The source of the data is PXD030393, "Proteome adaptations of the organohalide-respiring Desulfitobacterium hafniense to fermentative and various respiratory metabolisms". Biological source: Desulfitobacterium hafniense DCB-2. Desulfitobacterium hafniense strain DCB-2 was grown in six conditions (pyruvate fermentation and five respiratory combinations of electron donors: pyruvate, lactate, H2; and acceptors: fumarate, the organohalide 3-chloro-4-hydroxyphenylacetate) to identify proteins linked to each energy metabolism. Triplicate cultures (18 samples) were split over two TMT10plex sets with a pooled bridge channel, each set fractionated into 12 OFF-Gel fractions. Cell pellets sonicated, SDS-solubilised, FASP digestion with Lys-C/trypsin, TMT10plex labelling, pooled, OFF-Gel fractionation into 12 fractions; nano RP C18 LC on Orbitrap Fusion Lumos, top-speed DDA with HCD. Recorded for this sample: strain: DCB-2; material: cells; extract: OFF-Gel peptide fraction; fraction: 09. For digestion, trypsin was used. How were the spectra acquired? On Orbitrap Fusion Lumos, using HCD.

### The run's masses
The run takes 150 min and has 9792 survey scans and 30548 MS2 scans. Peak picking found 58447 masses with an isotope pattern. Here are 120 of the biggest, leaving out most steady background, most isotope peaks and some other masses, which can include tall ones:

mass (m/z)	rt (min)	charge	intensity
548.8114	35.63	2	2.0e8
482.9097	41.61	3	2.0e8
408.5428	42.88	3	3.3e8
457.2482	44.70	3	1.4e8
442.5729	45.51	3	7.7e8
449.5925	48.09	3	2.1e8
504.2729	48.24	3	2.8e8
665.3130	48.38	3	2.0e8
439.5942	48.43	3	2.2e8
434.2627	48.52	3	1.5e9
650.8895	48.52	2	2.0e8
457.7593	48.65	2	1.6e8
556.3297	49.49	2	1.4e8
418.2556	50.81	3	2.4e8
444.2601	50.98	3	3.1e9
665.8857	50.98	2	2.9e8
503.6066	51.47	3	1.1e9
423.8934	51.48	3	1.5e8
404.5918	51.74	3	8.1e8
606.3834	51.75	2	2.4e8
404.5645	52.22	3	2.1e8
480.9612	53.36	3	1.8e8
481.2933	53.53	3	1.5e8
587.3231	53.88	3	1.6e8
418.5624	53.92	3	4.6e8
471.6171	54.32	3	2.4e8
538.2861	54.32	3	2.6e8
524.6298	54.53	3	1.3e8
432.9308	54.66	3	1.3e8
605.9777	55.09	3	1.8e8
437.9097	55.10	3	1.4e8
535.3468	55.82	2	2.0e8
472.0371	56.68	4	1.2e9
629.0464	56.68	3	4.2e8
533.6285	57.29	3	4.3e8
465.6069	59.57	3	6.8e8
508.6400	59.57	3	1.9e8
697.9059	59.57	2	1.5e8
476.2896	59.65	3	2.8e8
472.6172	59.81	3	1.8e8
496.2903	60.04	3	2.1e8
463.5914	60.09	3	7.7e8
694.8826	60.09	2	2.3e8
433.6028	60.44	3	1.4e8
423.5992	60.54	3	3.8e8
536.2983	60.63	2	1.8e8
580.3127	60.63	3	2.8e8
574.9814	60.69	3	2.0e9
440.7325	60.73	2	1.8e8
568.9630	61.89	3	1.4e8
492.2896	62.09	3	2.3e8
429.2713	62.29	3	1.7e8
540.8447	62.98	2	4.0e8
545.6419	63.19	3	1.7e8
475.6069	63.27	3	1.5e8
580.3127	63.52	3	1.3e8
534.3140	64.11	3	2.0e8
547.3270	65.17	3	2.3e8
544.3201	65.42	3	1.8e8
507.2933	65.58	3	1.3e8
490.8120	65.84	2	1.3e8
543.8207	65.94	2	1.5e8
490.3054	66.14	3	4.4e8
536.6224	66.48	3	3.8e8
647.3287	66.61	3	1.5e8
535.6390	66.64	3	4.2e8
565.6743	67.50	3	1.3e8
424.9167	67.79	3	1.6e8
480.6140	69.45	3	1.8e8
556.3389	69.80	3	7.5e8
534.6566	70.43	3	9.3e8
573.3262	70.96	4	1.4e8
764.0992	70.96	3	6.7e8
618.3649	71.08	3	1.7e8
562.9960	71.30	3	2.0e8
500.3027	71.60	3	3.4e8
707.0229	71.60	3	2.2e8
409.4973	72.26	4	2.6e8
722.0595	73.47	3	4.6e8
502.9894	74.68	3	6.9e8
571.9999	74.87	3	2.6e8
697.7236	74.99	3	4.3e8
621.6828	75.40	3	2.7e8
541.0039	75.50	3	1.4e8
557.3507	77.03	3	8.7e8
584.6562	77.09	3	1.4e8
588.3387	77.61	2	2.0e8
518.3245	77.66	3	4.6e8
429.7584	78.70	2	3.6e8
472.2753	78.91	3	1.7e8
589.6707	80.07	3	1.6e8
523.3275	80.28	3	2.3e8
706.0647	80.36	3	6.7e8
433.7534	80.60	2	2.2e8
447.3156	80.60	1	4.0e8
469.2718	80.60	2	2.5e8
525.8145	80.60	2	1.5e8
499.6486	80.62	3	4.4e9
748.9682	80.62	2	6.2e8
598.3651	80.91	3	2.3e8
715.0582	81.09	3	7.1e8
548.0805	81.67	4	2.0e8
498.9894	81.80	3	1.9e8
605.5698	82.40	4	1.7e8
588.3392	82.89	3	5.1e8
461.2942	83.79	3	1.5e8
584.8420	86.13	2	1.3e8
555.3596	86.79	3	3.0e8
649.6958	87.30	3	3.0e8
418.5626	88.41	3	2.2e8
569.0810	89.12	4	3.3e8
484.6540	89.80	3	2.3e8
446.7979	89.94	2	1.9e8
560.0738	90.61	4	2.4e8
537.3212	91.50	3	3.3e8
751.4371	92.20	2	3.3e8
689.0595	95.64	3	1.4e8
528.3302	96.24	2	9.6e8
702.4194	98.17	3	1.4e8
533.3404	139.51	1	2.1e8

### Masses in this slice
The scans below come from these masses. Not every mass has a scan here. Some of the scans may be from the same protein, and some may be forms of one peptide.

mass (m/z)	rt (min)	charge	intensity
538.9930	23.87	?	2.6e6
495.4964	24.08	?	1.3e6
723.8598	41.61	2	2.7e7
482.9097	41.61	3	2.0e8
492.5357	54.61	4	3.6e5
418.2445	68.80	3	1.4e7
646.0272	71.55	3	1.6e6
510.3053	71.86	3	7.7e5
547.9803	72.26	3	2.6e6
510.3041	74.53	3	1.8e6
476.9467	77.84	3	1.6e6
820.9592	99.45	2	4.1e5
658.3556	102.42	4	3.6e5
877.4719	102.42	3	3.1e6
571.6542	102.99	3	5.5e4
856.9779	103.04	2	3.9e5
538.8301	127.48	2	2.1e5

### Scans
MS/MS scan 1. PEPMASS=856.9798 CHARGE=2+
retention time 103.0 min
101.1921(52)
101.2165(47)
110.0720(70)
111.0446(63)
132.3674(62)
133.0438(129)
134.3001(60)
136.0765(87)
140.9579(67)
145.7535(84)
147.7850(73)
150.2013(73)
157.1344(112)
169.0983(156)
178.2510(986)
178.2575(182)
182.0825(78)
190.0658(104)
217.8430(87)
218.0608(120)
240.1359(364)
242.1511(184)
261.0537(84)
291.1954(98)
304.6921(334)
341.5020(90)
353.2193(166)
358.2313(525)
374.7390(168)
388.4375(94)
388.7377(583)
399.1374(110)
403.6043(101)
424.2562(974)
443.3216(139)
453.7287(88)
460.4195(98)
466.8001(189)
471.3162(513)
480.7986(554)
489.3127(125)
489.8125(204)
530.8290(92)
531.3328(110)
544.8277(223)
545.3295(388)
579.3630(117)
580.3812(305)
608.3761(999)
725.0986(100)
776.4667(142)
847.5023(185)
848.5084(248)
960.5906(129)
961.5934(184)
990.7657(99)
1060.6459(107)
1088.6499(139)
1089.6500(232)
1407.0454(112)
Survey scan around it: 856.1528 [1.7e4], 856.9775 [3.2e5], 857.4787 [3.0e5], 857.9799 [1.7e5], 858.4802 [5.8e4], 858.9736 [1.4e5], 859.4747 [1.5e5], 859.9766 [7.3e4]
Peak annotations:
110.0720  imm. H
133.0438  imm. C(cam)
136.0765  imm. Y
169.0983  int. PA
182.0825  y1
190.0658  int. C(+57.02)G-CO
218.0608  int. C(+57.02)G
240.1359  int. PAA
242.1511  int. LQ
353.2193  int. PAAL
358.2313  b1
399.1374  y3
424.2562  b6^2
443.3216  a2
471.3162  b2
480.7986  b7^2
544.8277  b8^2
580.3812  a3
608.3761  b3
776.4667  b5
847.5023  b6
960.5906  b7
1088.6499  b8
Top candidate: (+229.16)-QIHPAALQILC(+57.02)GY
Confidence: very strong
Other contenders: -
Source protein: Sigma54 specific transcriptional regulator, Fis family (Dhaf_1014, B8FYI7)

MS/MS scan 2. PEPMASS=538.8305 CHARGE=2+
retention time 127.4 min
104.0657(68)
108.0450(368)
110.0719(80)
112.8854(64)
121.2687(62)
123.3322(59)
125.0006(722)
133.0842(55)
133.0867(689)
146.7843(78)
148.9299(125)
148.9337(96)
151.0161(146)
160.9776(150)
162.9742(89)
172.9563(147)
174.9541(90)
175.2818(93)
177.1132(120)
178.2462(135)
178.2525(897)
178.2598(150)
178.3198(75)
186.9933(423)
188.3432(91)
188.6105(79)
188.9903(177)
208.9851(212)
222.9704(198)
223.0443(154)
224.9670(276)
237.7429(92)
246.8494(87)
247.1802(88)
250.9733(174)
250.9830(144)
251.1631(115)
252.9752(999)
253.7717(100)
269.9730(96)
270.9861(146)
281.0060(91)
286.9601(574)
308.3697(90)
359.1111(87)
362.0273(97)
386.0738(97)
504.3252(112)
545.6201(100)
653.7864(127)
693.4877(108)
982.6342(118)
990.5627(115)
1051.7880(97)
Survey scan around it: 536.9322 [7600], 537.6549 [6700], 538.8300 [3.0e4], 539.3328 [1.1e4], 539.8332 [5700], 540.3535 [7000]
Peak annotations: -
Top candidate: unidentified

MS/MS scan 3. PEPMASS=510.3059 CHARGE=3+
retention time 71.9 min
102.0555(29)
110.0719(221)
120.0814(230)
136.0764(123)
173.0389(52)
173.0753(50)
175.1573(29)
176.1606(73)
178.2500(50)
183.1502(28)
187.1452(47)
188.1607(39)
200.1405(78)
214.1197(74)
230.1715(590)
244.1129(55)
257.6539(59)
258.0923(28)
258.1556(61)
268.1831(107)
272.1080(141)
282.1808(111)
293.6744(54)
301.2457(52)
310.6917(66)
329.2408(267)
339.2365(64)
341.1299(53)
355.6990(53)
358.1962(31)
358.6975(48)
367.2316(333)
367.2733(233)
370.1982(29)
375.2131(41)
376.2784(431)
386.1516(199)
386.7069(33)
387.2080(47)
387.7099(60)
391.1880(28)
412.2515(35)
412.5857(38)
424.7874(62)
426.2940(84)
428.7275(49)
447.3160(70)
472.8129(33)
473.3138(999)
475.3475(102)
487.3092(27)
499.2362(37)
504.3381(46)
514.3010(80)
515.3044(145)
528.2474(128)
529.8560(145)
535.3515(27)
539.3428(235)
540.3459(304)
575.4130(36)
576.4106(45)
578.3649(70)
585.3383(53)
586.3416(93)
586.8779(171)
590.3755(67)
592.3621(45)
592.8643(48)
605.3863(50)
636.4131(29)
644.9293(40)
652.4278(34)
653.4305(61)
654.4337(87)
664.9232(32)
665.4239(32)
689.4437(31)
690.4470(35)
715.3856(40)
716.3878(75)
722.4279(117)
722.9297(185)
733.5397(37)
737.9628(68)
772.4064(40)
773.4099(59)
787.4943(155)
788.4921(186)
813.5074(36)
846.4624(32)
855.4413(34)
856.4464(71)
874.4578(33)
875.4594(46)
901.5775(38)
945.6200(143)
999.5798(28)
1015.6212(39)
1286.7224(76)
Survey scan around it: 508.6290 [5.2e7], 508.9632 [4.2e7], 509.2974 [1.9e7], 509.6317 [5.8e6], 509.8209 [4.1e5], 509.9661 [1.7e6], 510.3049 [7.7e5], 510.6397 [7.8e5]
Peak annotations:
102.0555  imm. E
110.0719  imm. H
120.0814  imm. F
230.1715  cleaved tag
257.6539  b2^2
339.2365  a1
367.2316  b1
376.2784  y1
487.3092  y3-NH3
504.3381  y3
514.3010  b2
585.3383  b3
Top candidate: (+229.16)-HFATPELAGK(+229.16)
Confidence: moderate
Other contenders: -
Source protein: a variant or close relative of Altronate dehydratase (Dhaf_4418, B8FVM1), if the peptide is right

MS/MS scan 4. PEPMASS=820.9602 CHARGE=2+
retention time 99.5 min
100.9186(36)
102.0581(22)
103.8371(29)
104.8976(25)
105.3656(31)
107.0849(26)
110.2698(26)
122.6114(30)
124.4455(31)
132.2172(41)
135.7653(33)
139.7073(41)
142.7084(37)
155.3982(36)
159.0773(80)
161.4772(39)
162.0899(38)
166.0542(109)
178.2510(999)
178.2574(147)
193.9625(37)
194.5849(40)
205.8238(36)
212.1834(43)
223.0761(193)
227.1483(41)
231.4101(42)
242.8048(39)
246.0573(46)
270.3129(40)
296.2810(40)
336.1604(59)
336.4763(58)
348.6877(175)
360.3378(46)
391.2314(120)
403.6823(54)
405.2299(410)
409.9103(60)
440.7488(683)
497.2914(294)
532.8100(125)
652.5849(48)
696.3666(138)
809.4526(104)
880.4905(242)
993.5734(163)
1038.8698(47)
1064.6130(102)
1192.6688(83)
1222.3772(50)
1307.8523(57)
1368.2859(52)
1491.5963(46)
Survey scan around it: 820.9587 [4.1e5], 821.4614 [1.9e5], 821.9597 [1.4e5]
Peak annotations:
159.0773  y2-CH4SO
166.0542  y1
223.0761  y2
336.1604  y3
440.7488  b7^2
497.2914  b8^2
532.8100  b9^2
696.3666  b5
809.4526  b6
880.4905  b7
993.5734  b8
1064.6130  b9
1192.6688  b11
Top candidate: (+229.16)-GHGTNLALAAGLLGM(+15.99)
Confidence: very strong
Other contenders: -
Source protein: L-serine deaminase (Dhaf_3836, B8FS64)

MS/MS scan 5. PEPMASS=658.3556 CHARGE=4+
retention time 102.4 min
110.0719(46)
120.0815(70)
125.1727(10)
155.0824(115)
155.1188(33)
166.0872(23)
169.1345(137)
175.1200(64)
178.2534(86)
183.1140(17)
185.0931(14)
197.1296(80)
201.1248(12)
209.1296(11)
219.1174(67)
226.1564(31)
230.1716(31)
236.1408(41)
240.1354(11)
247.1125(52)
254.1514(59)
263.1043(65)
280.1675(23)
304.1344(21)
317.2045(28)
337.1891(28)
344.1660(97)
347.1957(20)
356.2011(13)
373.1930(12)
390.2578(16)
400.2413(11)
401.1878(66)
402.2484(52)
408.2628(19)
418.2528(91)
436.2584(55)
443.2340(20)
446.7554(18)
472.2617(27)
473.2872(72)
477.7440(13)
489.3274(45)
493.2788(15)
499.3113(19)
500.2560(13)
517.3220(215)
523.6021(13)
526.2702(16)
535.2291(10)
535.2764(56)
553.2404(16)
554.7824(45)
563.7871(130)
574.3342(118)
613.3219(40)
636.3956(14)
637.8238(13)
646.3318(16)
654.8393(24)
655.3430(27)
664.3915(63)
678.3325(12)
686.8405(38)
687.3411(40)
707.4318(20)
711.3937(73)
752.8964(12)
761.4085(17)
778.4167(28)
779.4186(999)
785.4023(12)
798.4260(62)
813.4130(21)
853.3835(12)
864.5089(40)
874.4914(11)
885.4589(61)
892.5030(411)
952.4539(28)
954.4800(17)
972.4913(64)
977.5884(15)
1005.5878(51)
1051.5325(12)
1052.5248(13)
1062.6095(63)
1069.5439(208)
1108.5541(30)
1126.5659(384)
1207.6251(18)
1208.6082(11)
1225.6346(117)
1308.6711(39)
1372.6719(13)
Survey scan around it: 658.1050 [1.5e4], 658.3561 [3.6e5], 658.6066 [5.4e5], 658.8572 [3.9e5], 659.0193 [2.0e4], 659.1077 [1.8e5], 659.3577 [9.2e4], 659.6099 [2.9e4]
Peak annotations:
110.0719  imm. H
120.0815  imm. F
155.0824  int. GP
169.1345  int. PV-CO
175.1200  y1
183.1140  int. TV-H2O
185.0931  int. PS
197.1296  int. PV
201.1248  int. TV
219.1174  int. VM(+15.99)-CO
230.1716  cleaved tag
247.1125  int. VM(+15.99)
254.1514  int. GPV
263.1043  int. FD
304.1344  int. M(+15.99)VG
317.2045  b1
344.1660  int. PVM(+15.99)
347.1957  y7-H2O^2
356.2011  y7^2
390.2578  a2
400.2413  b2-H2O
401.1878  int. GPVM(+15.99)
402.2484  y4
418.2528  b2
443.2340  y9^2
473.2872  y5
477.7440  y10-H2O^2
489.3274  a3
499.3113  b3-H2O
500.2560  int. PVM(+15.99)VG
517.3220  b3
523.6021  y16^3
526.2702  y11-H2O^2
535.2764  y11^2
554.7824  y12-H2O^2
563.7871  y12^2
574.3342  y6
613.3219  y13^2
636.3956  a4
654.8393  y14-CH4SO^2
655.3430  y14-CH4SO^2 isotope
664.3915  b4
678.3325  y14-NH3^2
686.8405  y14^2
687.3411  y14^2 isotope
711.3937  y7
761.4085  b5-H2O
779.4186  b5
798.4260  y8
813.4130  y17^2
864.5089  a6
874.4914  b6-H2O
885.4589  y9
892.5030  b6
954.4800  y10-H2O
972.4913  y10
977.5884  a7
1005.5878  b7
1051.5325  y11-H2O
1052.5248  y11-NH3
1062.6095  b8
1069.5439  y11
1108.5541  y12-H2O
1126.5659  y12
1207.6251  y13-H2O
1208.6082  y13-NH3
1225.6346  y13
1308.6711  y14-CH4SO
1372.6719  y14
Top candidate: (+229.16)-STVFDLIGPVM(+15.99)VGPSSSHTAGAVR
Confidence: very strong
Other contenders: -
Source protein: L-serine deaminase (Dhaf_3836, B8FS64)

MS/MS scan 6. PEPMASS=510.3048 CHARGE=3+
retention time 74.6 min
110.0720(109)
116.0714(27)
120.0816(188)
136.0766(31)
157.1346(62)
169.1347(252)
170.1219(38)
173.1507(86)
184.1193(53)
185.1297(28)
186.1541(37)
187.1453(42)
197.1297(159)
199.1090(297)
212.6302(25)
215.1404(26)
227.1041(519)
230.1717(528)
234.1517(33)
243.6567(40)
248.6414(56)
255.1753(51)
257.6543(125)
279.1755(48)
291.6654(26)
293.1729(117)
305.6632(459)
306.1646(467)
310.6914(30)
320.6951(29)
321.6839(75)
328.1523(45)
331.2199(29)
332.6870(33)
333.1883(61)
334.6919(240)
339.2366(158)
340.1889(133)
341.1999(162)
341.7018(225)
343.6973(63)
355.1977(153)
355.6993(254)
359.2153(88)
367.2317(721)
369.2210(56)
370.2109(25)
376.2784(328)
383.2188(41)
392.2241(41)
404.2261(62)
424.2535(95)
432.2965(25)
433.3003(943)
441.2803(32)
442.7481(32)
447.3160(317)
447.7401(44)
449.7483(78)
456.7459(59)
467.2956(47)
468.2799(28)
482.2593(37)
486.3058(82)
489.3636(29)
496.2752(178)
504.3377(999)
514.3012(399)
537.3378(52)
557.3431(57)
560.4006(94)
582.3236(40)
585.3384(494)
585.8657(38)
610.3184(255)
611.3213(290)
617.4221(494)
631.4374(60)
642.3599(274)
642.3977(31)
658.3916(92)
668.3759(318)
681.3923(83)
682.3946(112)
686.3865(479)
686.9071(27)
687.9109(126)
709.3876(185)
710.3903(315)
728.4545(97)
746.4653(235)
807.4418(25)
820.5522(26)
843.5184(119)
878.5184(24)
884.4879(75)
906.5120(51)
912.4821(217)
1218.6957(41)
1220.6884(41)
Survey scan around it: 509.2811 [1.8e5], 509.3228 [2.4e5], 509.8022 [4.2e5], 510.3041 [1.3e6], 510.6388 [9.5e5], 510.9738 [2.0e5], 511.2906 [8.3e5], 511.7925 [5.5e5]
Peak annotations:
110.0720  imm. H
120.0816  imm. F
157.1346  int. LA-CO
184.1193  b1^2
185.1297  int. LA
199.1090  int. TP
227.1041  int. PE
230.1717  cleaved tag
257.6543  b2^2
293.1729  b3^2
328.1523  int. TPE
334.6919  b4-H2O^2
339.2366  a1
340.1889  int. PEL
343.6973  b4^2
367.2317  b1
376.2784  y1
383.2188  b5-H2O^2
392.2241  b5^2
433.3003  y2
447.7401  b6-H2O^2
456.7459  b6^2
486.3058  a2
504.3377  y3
514.3012  b2
557.3431  a3
585.3384  b3
617.4221  y4
658.3916  a4
668.3759  b4-H2O
686.3865  b4
728.4545  y5-H2O
746.4653  y5
843.5184  y6
884.4879  a6
912.4821  b6
Top candidate: (+229.16)-HFATPELAGK(+229.16)
Confidence: very strong
Other contenders: -
Source protein: a variant or close relative of Altronate dehydratase (Dhaf_4418, B8FVM1)

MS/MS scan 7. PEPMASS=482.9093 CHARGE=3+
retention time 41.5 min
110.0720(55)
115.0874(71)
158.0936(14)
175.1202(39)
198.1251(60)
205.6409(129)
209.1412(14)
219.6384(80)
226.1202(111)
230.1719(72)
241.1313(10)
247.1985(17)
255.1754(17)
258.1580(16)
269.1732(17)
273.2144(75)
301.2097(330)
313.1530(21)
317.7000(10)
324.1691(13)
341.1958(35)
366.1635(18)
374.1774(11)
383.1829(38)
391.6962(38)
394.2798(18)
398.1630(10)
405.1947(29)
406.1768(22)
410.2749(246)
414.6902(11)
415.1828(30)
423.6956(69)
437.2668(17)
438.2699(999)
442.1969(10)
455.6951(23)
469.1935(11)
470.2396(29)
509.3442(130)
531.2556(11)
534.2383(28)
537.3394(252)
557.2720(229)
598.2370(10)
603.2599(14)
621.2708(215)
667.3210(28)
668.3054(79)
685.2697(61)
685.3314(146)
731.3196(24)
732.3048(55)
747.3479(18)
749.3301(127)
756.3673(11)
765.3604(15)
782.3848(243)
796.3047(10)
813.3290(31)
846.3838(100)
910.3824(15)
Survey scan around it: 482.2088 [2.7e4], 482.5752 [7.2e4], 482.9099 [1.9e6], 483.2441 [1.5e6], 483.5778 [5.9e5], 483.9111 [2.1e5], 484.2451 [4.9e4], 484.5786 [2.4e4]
Peak annotations:
110.0720  imm. H
158.0936  y1-NH3
175.1202  y1
198.1251  int. PQ-CO
219.6384  b2^2
226.1202  int. PQ
230.1719  cleaved tag
258.1580  y2-CH4SO
269.1732  b3^2
273.2144  a1
301.2097  b1
313.1530  int. PQS
317.7000  b4^2
398.1630  y6-H2O^2
405.1947  y3-CH4SO
410.2749  a2
423.6956  y7-CH4SO^2
438.2699  b2
442.1969  int. PQSE
455.6951  y7^2
469.1935  y3
509.3442  a3
534.2383  y4-CH4SO
537.3394  b3
598.2370  y4
621.2708  y5-CH4SO
685.2697  y5
749.3301  y6-CH4SO
796.3047  y6-NH3
813.3290  y6
846.3838  y7-CH4SO
910.3824  y7
Top candidate: (+229.16)-AHVPQSEM(+15.99)M(+15.99)R
Confidence: very strong
Other contenders: -
Source protein: Elongation factor G (Dhaf_2972, B8FYS2)

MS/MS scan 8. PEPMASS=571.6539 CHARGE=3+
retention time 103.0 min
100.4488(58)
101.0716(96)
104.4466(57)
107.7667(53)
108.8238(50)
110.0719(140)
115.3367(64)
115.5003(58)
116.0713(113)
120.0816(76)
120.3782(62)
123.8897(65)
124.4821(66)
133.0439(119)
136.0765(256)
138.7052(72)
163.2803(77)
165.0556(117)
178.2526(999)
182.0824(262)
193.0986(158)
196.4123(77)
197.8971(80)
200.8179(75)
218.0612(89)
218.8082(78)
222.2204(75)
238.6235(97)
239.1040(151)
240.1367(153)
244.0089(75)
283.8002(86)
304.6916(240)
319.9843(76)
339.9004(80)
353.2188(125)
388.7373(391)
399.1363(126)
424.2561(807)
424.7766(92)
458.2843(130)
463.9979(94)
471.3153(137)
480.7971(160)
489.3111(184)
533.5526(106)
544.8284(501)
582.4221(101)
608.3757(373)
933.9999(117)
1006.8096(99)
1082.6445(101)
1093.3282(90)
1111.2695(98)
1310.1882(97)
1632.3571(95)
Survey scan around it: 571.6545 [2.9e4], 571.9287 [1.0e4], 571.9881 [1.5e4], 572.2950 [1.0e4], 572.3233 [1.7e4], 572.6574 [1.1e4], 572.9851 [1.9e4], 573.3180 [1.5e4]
Same neutral mass as scan 1, at another charge and at about the same time. Recurring here: that scan's b2, b3, b6^2, b7^2, b8^2, y1 and y3.
Peak annotations:
101.0716  imm. Q
110.0719  imm. H
133.0439  imm. C(cam)
136.0765  imm. Y
182.0824  y1
218.0612  int. C(+57.02)G
239.1040  y2
240.1367  int. PAA
304.6916  b3^2
353.2188  b4^2
388.7373  b5^2
399.1363  y3
424.2561  b6^2
471.3153  b2
480.7971  b7^2
544.8284  b8^2
608.3757  b3
Top candidate: (+229.16)-QIHPAALQILC(+57.02)GY
Confidence: very strong
Other contenders: -
Source protein: Sigma54 specific transcriptional regulator, Fis family (Dhaf_1014, B8FYI7)

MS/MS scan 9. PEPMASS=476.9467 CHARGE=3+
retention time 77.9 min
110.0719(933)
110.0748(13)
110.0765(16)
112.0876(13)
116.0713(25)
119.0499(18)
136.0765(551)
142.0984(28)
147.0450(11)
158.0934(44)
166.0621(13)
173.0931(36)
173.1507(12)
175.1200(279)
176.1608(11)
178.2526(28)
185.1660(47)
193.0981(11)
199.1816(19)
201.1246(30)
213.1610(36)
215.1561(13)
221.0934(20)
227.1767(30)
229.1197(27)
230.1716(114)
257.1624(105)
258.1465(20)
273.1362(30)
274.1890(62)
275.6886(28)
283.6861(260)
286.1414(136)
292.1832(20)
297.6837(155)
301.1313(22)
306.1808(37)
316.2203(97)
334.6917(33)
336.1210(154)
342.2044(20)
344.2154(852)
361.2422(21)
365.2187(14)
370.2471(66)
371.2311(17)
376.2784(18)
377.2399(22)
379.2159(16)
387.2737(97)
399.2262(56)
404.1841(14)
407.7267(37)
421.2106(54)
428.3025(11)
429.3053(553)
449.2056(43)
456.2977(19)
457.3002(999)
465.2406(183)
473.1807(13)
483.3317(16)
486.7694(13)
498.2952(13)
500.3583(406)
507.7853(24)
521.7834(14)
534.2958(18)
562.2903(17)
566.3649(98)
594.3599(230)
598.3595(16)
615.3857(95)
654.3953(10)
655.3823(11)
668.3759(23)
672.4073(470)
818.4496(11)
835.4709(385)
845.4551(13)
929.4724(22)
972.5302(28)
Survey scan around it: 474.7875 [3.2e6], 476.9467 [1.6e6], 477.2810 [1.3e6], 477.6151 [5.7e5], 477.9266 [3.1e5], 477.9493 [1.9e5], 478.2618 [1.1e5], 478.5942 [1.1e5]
Peak annotations:
110.0719  imm. H
112.0876  imm. R-NH3
136.0765  imm. Y
158.0934  y1-NH3
175.1200  y1
185.1660  int. LV-CO
193.0981  int. YG-CO
199.1816  int. IL-CO
201.1246  int. DI-CO
213.1610  int. LV
221.0934  int. YG
227.1767  int. IL
229.1197  int. DI
230.1716  cleaved tag
257.1624  y2-NH3
273.1362  int. HY-CO
274.1890  y2
286.1414  int. GDI
297.6837  b3^2
301.1313  int. HY
316.2203  a1
336.1210  int. YGD
342.2044  int. DIL
344.2154  b1
370.2471  y3-NH3
379.2159  b4^2
387.2737  y3
399.2262  int. GDIL
407.7267  b5^2
429.3053  a2
449.2056  int. YGDI
457.3002  b2
465.2406  b6^2
473.1807  int. HYGD
483.3317  y4-NH3
486.7694  y8^2
500.3583  y4
521.7834  b7^2
566.3649  a3
594.3599  b3
598.3595  y5-NH3
615.3857  y5
654.3953  y6-H2O
655.3823  y6-NH3
672.4073  y6
818.4496  y7-NH3
835.4709  y7
929.4724  b6
972.5302  y8
Top candidate: (+229.16)-NIHYGDILVR
Confidence: very strong
Other contenders: -
Source protein: Restriction modification system DNA specificity domain protein (Dhaf_3951, B8FSH6)

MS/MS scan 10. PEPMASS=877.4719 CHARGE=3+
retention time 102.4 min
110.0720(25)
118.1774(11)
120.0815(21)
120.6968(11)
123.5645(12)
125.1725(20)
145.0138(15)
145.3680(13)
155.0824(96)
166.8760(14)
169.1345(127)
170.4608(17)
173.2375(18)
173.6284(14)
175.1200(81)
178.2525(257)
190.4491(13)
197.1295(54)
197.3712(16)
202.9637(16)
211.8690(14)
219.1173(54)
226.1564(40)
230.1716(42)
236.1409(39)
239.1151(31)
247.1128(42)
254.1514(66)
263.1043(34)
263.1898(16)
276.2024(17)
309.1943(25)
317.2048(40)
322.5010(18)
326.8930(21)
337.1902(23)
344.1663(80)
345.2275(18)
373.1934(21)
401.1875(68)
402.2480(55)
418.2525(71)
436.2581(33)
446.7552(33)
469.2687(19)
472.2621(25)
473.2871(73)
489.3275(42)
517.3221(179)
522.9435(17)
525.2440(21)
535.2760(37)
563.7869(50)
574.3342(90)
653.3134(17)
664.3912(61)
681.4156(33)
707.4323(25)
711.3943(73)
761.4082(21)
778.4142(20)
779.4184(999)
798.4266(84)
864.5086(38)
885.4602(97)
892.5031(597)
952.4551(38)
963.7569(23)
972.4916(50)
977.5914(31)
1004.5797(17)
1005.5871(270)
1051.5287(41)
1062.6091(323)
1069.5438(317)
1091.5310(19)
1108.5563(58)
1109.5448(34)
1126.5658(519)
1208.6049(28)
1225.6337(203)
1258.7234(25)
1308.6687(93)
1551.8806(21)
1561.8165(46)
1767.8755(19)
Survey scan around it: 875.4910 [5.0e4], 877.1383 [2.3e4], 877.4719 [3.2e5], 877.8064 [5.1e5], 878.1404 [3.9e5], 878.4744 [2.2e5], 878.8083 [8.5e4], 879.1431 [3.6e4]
Same neutral mass as scan 5, in a different charge state and at about the same time. The peaks in common include that scan's y8, y9, y10, y11, y11^2, y12, y12^2 and y13.
Peak annotations:
110.0720  imm. H
120.0815  imm. F
155.0824  int. GP
169.1345  int. PV-CO
175.1200  y1
197.1295  int. PV
219.1173  int. VM(+15.99)-CO
230.1716  cleaved tag
239.1151  int. HT
247.1128  int. VM(+15.99)
254.1514  int. GPV
263.1043  int. FD
317.2048  b1
344.1663  int. PVM(+15.99)
345.2275  y3
401.1875  int. GPVM(+15.99)
402.2480  y4
418.2525  b2
473.2871  y5
489.3275  a3
517.3221  b3
535.2760  y11^2
563.7869  y12^2
574.3342  y6
664.3912  b4
711.3943  y7
761.4082  b5-H2O
779.4184  b5
798.4266  y8
864.5086  a6
885.4602  y9
892.5031  b6
972.4916  y10
977.5914  a7
1005.5871  b7
1051.5287  y11-H2O
1062.6091  b8
1069.5438  y11
1108.5563  y12-H2O
1109.5448  y12-NH3
1126.5658  y12
1208.6049  y13-NH3
1225.6337  y13
1258.7234  b10
1308.6687  y14-CH4SO
1561.8165  y17-CH4SO
Top candidate: (+229.16)-STVFDLIGPVM(+15.99)VGPSSSHTAGAVR
Confidence: very strong
Other contenders: -
Source protein: L-serine deaminase (Dhaf_3836, B8FS64)

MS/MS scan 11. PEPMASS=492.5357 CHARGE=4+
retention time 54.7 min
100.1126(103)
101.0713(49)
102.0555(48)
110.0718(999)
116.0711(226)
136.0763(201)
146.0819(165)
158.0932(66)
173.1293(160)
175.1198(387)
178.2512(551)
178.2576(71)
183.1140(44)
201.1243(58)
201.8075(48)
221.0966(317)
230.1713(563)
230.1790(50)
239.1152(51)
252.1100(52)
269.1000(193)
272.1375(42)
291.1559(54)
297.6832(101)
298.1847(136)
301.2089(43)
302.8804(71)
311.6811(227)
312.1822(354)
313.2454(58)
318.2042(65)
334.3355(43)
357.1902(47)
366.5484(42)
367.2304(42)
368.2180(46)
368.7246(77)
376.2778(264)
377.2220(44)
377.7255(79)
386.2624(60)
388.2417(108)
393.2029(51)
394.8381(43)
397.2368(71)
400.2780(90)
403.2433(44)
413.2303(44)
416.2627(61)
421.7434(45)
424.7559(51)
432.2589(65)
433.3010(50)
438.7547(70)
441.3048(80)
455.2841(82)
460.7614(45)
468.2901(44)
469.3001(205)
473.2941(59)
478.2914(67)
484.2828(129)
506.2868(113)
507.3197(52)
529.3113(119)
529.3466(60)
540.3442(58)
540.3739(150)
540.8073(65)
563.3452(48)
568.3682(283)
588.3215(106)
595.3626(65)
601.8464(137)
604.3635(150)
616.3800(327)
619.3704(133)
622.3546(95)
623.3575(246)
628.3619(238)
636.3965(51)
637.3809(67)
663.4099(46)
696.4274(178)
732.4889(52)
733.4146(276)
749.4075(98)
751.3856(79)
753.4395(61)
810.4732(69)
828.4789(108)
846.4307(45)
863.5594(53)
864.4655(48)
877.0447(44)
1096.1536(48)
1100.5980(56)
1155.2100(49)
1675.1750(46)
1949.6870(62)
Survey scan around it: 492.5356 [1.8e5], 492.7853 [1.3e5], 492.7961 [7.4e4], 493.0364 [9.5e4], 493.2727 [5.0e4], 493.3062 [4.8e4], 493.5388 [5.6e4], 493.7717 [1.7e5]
Peak annotations:
101.0713  imm. Q
102.0555  imm. E
110.0718  imm. H
158.0932  y1-NH3
175.1198  y1
230.1713  cleaved tag
386.2624  b2
432.2589  y4
455.2841  b3-H2O
473.2941  b3
529.3113  y5
601.8464  b7^2
619.3704  y9^2
Top candidate: (+229.16)-GVSQEDK(+229.16)VHPSVAR
Confidence: strong
Other contenders: -
Source protein: Sigma54 specific transcriptional regulator, Fis family (Dhaf_1014, B8FYI7)

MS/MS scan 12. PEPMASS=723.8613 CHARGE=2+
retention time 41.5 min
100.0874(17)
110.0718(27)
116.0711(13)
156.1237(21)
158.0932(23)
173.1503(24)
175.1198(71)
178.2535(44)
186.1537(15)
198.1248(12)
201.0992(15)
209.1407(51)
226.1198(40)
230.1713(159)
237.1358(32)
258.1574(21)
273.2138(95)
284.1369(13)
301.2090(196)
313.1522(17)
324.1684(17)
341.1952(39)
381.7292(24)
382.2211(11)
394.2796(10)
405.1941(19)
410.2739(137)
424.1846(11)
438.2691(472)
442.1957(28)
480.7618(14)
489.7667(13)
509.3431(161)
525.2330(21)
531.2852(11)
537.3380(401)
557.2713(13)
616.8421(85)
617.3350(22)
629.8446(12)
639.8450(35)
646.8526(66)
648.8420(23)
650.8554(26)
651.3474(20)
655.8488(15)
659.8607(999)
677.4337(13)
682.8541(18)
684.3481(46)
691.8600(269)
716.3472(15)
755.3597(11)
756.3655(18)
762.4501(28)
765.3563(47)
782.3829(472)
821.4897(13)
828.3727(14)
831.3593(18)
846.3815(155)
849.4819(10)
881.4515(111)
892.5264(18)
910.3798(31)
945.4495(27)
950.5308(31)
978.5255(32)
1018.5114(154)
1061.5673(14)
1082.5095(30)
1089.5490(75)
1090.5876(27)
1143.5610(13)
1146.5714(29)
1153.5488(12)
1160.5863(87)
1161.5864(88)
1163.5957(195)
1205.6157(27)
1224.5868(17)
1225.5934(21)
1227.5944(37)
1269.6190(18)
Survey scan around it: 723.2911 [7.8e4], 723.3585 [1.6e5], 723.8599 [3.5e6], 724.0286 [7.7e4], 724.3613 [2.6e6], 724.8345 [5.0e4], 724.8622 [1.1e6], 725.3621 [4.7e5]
The same neutral mass as scan 7, at another charge and at about the same time. Recurring here: that scan's b1, b2, b3, y1 and y7.
Peak annotations:
110.0718  imm. H
158.0932  y1-NH3
175.1198  y1
230.1713  cleaved tag
258.1574  y2-CH4SO
273.2138  a1
301.2090  b1
313.1522  int. PQS
381.7292  b5^2
405.1941  y3-CH4SO
410.2739  a2
438.2691  b2
442.1957  int. PQSE
480.7618  b7-H2O^2
489.7667  b7^2
509.3431  a3
537.3380  b3
691.8600  precursor-CH4SO^2
762.4501  b5
821.4897  a6
846.3815  y7-CH4SO
849.4819  b6
910.3798  y7
945.4495  y8-CH4SO
950.5308  a7
978.5255  b7
1061.5673  b8-CH4SO
1082.5095  y9-CH4SO
Top candidate: (+229.16)-AHVPQSEM(+15.99)M(+15.99)R
Confidence: very strong
Other contenders: -
Source protein: Elongation factor G (Dhaf_2972, B8FYS2)

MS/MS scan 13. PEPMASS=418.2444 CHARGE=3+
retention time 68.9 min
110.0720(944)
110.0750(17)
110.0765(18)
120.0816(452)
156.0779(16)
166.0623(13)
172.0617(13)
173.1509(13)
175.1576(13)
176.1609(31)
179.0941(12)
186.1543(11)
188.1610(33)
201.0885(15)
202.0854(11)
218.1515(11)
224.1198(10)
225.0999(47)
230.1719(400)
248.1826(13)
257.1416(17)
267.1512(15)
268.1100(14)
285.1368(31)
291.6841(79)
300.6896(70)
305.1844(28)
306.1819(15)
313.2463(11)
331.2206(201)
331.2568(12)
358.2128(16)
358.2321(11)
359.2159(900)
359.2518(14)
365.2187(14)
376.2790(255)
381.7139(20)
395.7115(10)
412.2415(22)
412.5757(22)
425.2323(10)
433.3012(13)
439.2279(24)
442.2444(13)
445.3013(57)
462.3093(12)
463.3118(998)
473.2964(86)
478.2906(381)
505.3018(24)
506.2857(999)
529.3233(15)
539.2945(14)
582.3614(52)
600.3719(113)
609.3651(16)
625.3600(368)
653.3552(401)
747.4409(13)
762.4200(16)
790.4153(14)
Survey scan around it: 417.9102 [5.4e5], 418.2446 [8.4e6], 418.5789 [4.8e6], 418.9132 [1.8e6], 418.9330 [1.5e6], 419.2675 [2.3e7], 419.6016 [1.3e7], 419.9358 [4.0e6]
Peak annotations:
230.1719  cleaved tag
331.2206  a1
359.2159  b1
359.2518  y1-NH3
376.2790  y1
395.7115  b5^2
412.2415  y5^2
439.2279  b6^2
445.3013  y2-H2O
463.3118  y2
762.4200  a5
790.4153  b5
Top candidate: (+229.16)-EAGRM(+15.99)SK(+229.16)
Confidence: weak
Other contenders: -
Source protein: Dimethylsulfoxide reductase, chain B (Dhaf_0289, B8G0T8), if the peptide is right

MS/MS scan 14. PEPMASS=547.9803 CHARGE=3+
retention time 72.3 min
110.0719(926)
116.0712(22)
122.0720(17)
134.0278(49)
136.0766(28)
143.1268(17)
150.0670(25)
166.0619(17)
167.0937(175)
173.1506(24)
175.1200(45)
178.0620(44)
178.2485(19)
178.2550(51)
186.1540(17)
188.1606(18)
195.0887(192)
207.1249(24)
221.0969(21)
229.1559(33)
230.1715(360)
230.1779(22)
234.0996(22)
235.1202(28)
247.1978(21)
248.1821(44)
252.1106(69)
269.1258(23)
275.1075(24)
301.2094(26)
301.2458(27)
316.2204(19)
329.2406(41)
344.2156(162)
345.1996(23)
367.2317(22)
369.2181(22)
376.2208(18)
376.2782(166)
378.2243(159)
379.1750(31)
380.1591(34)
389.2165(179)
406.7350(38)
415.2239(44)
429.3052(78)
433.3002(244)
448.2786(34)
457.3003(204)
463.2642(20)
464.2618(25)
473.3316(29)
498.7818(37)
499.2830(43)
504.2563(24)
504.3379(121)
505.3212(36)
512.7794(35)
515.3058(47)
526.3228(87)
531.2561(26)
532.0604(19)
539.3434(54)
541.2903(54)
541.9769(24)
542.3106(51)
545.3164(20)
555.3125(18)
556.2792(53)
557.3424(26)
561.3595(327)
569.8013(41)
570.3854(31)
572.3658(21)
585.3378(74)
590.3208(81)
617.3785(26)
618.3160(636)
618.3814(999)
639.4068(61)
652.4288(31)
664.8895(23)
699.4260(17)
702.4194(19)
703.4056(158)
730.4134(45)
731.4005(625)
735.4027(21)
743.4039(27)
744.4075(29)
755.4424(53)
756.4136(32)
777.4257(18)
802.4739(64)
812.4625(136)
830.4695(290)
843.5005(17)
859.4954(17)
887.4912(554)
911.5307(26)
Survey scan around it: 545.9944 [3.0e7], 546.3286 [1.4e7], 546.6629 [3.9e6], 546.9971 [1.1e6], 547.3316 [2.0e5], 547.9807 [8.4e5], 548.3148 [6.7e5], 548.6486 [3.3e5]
Peak annotations:
110.0719  imm. H
167.0937  int. GH-CO
195.0887  int. GH
230.1715  cleaved tag
252.1106  int. GHG
345.1996  b1
376.2782  y1
378.2243  y6^2
406.7350  y7^2
433.3002  y2
504.3379  y3
512.7794  b7^2
541.2903  b8^2
541.9769  precursor-H2O^3
561.3595  y4
569.8013  b9^2
590.3208  a3
618.3160  b3
618.3814  y5
703.4056  a4
731.4005  b4
755.4424  y6
802.4739  a5
812.4625  y7
830.4695  b5
859.4954  a6
887.4912  b6
911.5307  y8
Top candidate: (+229.16)-N(+0.98)IC(+57.02)LVGHGGAGK(+229.16)
Confidence: moderate
Other contenders: -
Source protein: Elongation factor G (Dhaf_2972, B8FYS2), if the peptide is right

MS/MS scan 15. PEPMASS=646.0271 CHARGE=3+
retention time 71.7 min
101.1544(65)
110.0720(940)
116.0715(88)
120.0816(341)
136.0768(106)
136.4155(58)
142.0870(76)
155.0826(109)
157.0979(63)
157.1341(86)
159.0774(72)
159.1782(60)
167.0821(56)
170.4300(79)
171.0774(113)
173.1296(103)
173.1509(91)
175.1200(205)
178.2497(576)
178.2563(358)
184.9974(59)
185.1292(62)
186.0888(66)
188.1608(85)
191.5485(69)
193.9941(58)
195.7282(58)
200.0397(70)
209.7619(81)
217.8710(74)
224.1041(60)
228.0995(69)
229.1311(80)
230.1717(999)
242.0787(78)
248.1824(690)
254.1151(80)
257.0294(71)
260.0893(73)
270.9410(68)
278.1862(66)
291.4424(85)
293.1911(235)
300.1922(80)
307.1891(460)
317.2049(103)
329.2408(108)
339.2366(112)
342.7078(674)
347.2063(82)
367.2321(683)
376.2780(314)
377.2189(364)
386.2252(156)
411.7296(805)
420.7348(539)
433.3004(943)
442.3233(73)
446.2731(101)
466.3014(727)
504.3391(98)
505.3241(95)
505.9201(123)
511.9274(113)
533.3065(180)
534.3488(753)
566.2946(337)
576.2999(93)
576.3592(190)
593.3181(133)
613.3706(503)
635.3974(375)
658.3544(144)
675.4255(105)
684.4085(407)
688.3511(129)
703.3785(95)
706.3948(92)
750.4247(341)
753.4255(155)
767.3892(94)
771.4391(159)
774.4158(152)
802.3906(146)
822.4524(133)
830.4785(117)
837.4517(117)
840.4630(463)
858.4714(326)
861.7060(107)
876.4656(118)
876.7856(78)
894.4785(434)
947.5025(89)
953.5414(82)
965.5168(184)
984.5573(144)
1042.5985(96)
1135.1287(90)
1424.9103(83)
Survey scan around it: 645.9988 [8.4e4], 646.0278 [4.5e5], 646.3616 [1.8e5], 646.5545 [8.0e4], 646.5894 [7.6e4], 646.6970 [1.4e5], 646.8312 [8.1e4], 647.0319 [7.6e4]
Peak annotations:
110.0720  imm. H
120.0816  imm. F
157.1341  int. LA-CO
159.0774  int. AS
185.1292  int. LA
230.1717  cleaved tag
242.0787  int. GSD-H2O
260.0893  int. GSD
307.1891  b3^2
339.2366  a1
342.7078  b4^2
367.2321  b1
376.2780  y1
377.2189  b5-H2O^2
386.2252  b5^2
420.7348  b6-H2O^2
433.3004  y2
466.3014  b2
534.3488  y3
613.3706  b3
635.3974  y4
684.4085  b4
750.4247  y5
753.4255  b5-H2O
771.4391  b5
830.4785  a6
837.4517  y6
840.4630  b6-H2O
858.4714  b6
876.4656  y7-H2O
894.4785  y7
947.5025  y8-H2O
953.5414  b7-H2O
965.5168  y8
1042.5985  b8
Top candidate: (+229.16)-HVFASSLAGSDTTGK(+229.16)
Confidence: very strong
Other contenders: -
Source protein: Sigma54 specific transcriptional regulator, Fis family (Dhaf_1014, B8FYI7)

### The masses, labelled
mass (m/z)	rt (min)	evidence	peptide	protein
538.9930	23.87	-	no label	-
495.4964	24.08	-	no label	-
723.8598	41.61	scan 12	(+229.16)-AHVPQSEM(+15.99)M(+15.99)R	Elongation factor G (B8FYS2)
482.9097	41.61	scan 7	(+229.16)-AHVPQSEM(+15.99)M(+15.99)R	Elongation factor G (B8FYS2)
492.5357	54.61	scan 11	(+229.16)-GVSQEDK(+229.16)VHPSVAR	Sigma54 specific transcriptional regulator, Fis family (B8FYI7)
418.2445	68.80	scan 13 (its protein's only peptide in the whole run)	(+229.16)-EAGRM(+15.99)SK(+229.16) (only a guess)	Dimethylsulfoxide reductase, chain B (B8G0T8), if the peptide is right (rests on one peptide)
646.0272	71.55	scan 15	(+229.16)-HVFASSLAGSDTTGK(+229.16)	Sigma54 specific transcriptional regulator, Fis family (B8FYI7)
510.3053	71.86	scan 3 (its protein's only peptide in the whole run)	(+229.16)-HFATPELAGK(+229.16) (uncertain)	a variant or close relative of Altronate dehydratase (B8FVM1), if the peptide is right (rests on one peptide)
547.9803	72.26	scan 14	(+229.16)-N(+0.98)IC(+57.02)LVGHGGAGK(+229.16) (uncertain)	Elongation factor G (B8FYS2), if the peptide is right
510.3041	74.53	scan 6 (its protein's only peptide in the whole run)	(+229.16)-HFATPELAGK(+229.16)	a variant or close relative of Altronate dehydratase (B8FVM1) (rests on one peptide)
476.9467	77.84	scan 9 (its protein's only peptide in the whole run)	(+229.16)-NIHYGDILVR	Restriction modification system DNA specificity domain protein (B8FSH6) (rests on one peptide)
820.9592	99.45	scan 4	(+229.16)-GHGTNLALAAGLLGM(+15.99)	L-serine deaminase (B8FS64)
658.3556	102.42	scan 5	(+229.16)-STVFDLIGPVM(+15.99)VGPSSSHTAGAVR	L-serine deaminase (B8FS64)
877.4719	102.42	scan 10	(+229.16)-STVFDLIGPVM(+15.99)VGPSSSHTAGAVR	L-serine deaminase (B8FS64)
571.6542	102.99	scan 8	(+229.16)-QIHPAALQILC(+57.02)GY	Sigma54 specific transcriptional regulator, Fis family (B8FYI7)
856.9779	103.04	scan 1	(+229.16)-QIHPAALQILC(+57.02)GY	Sigma54 specific transcriptional regulator, Fis family (B8FYI7)
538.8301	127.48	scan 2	no label	-

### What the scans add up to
- Scans 1, 8, 11 and 15: 3 peptides of Sigma54 specific transcriptional regulator, Fis family (Dhaf_1014, B8FYI7). These scans cover residues 19-32, 234-248 and 531-543 of its 645 residues.
- Scans 4, 5 and 10: 2 peptides of L-serine deaminase (Dhaf_3836, B8FS64). These scans cover residues 4-27 and 57-71 of its 223 residues.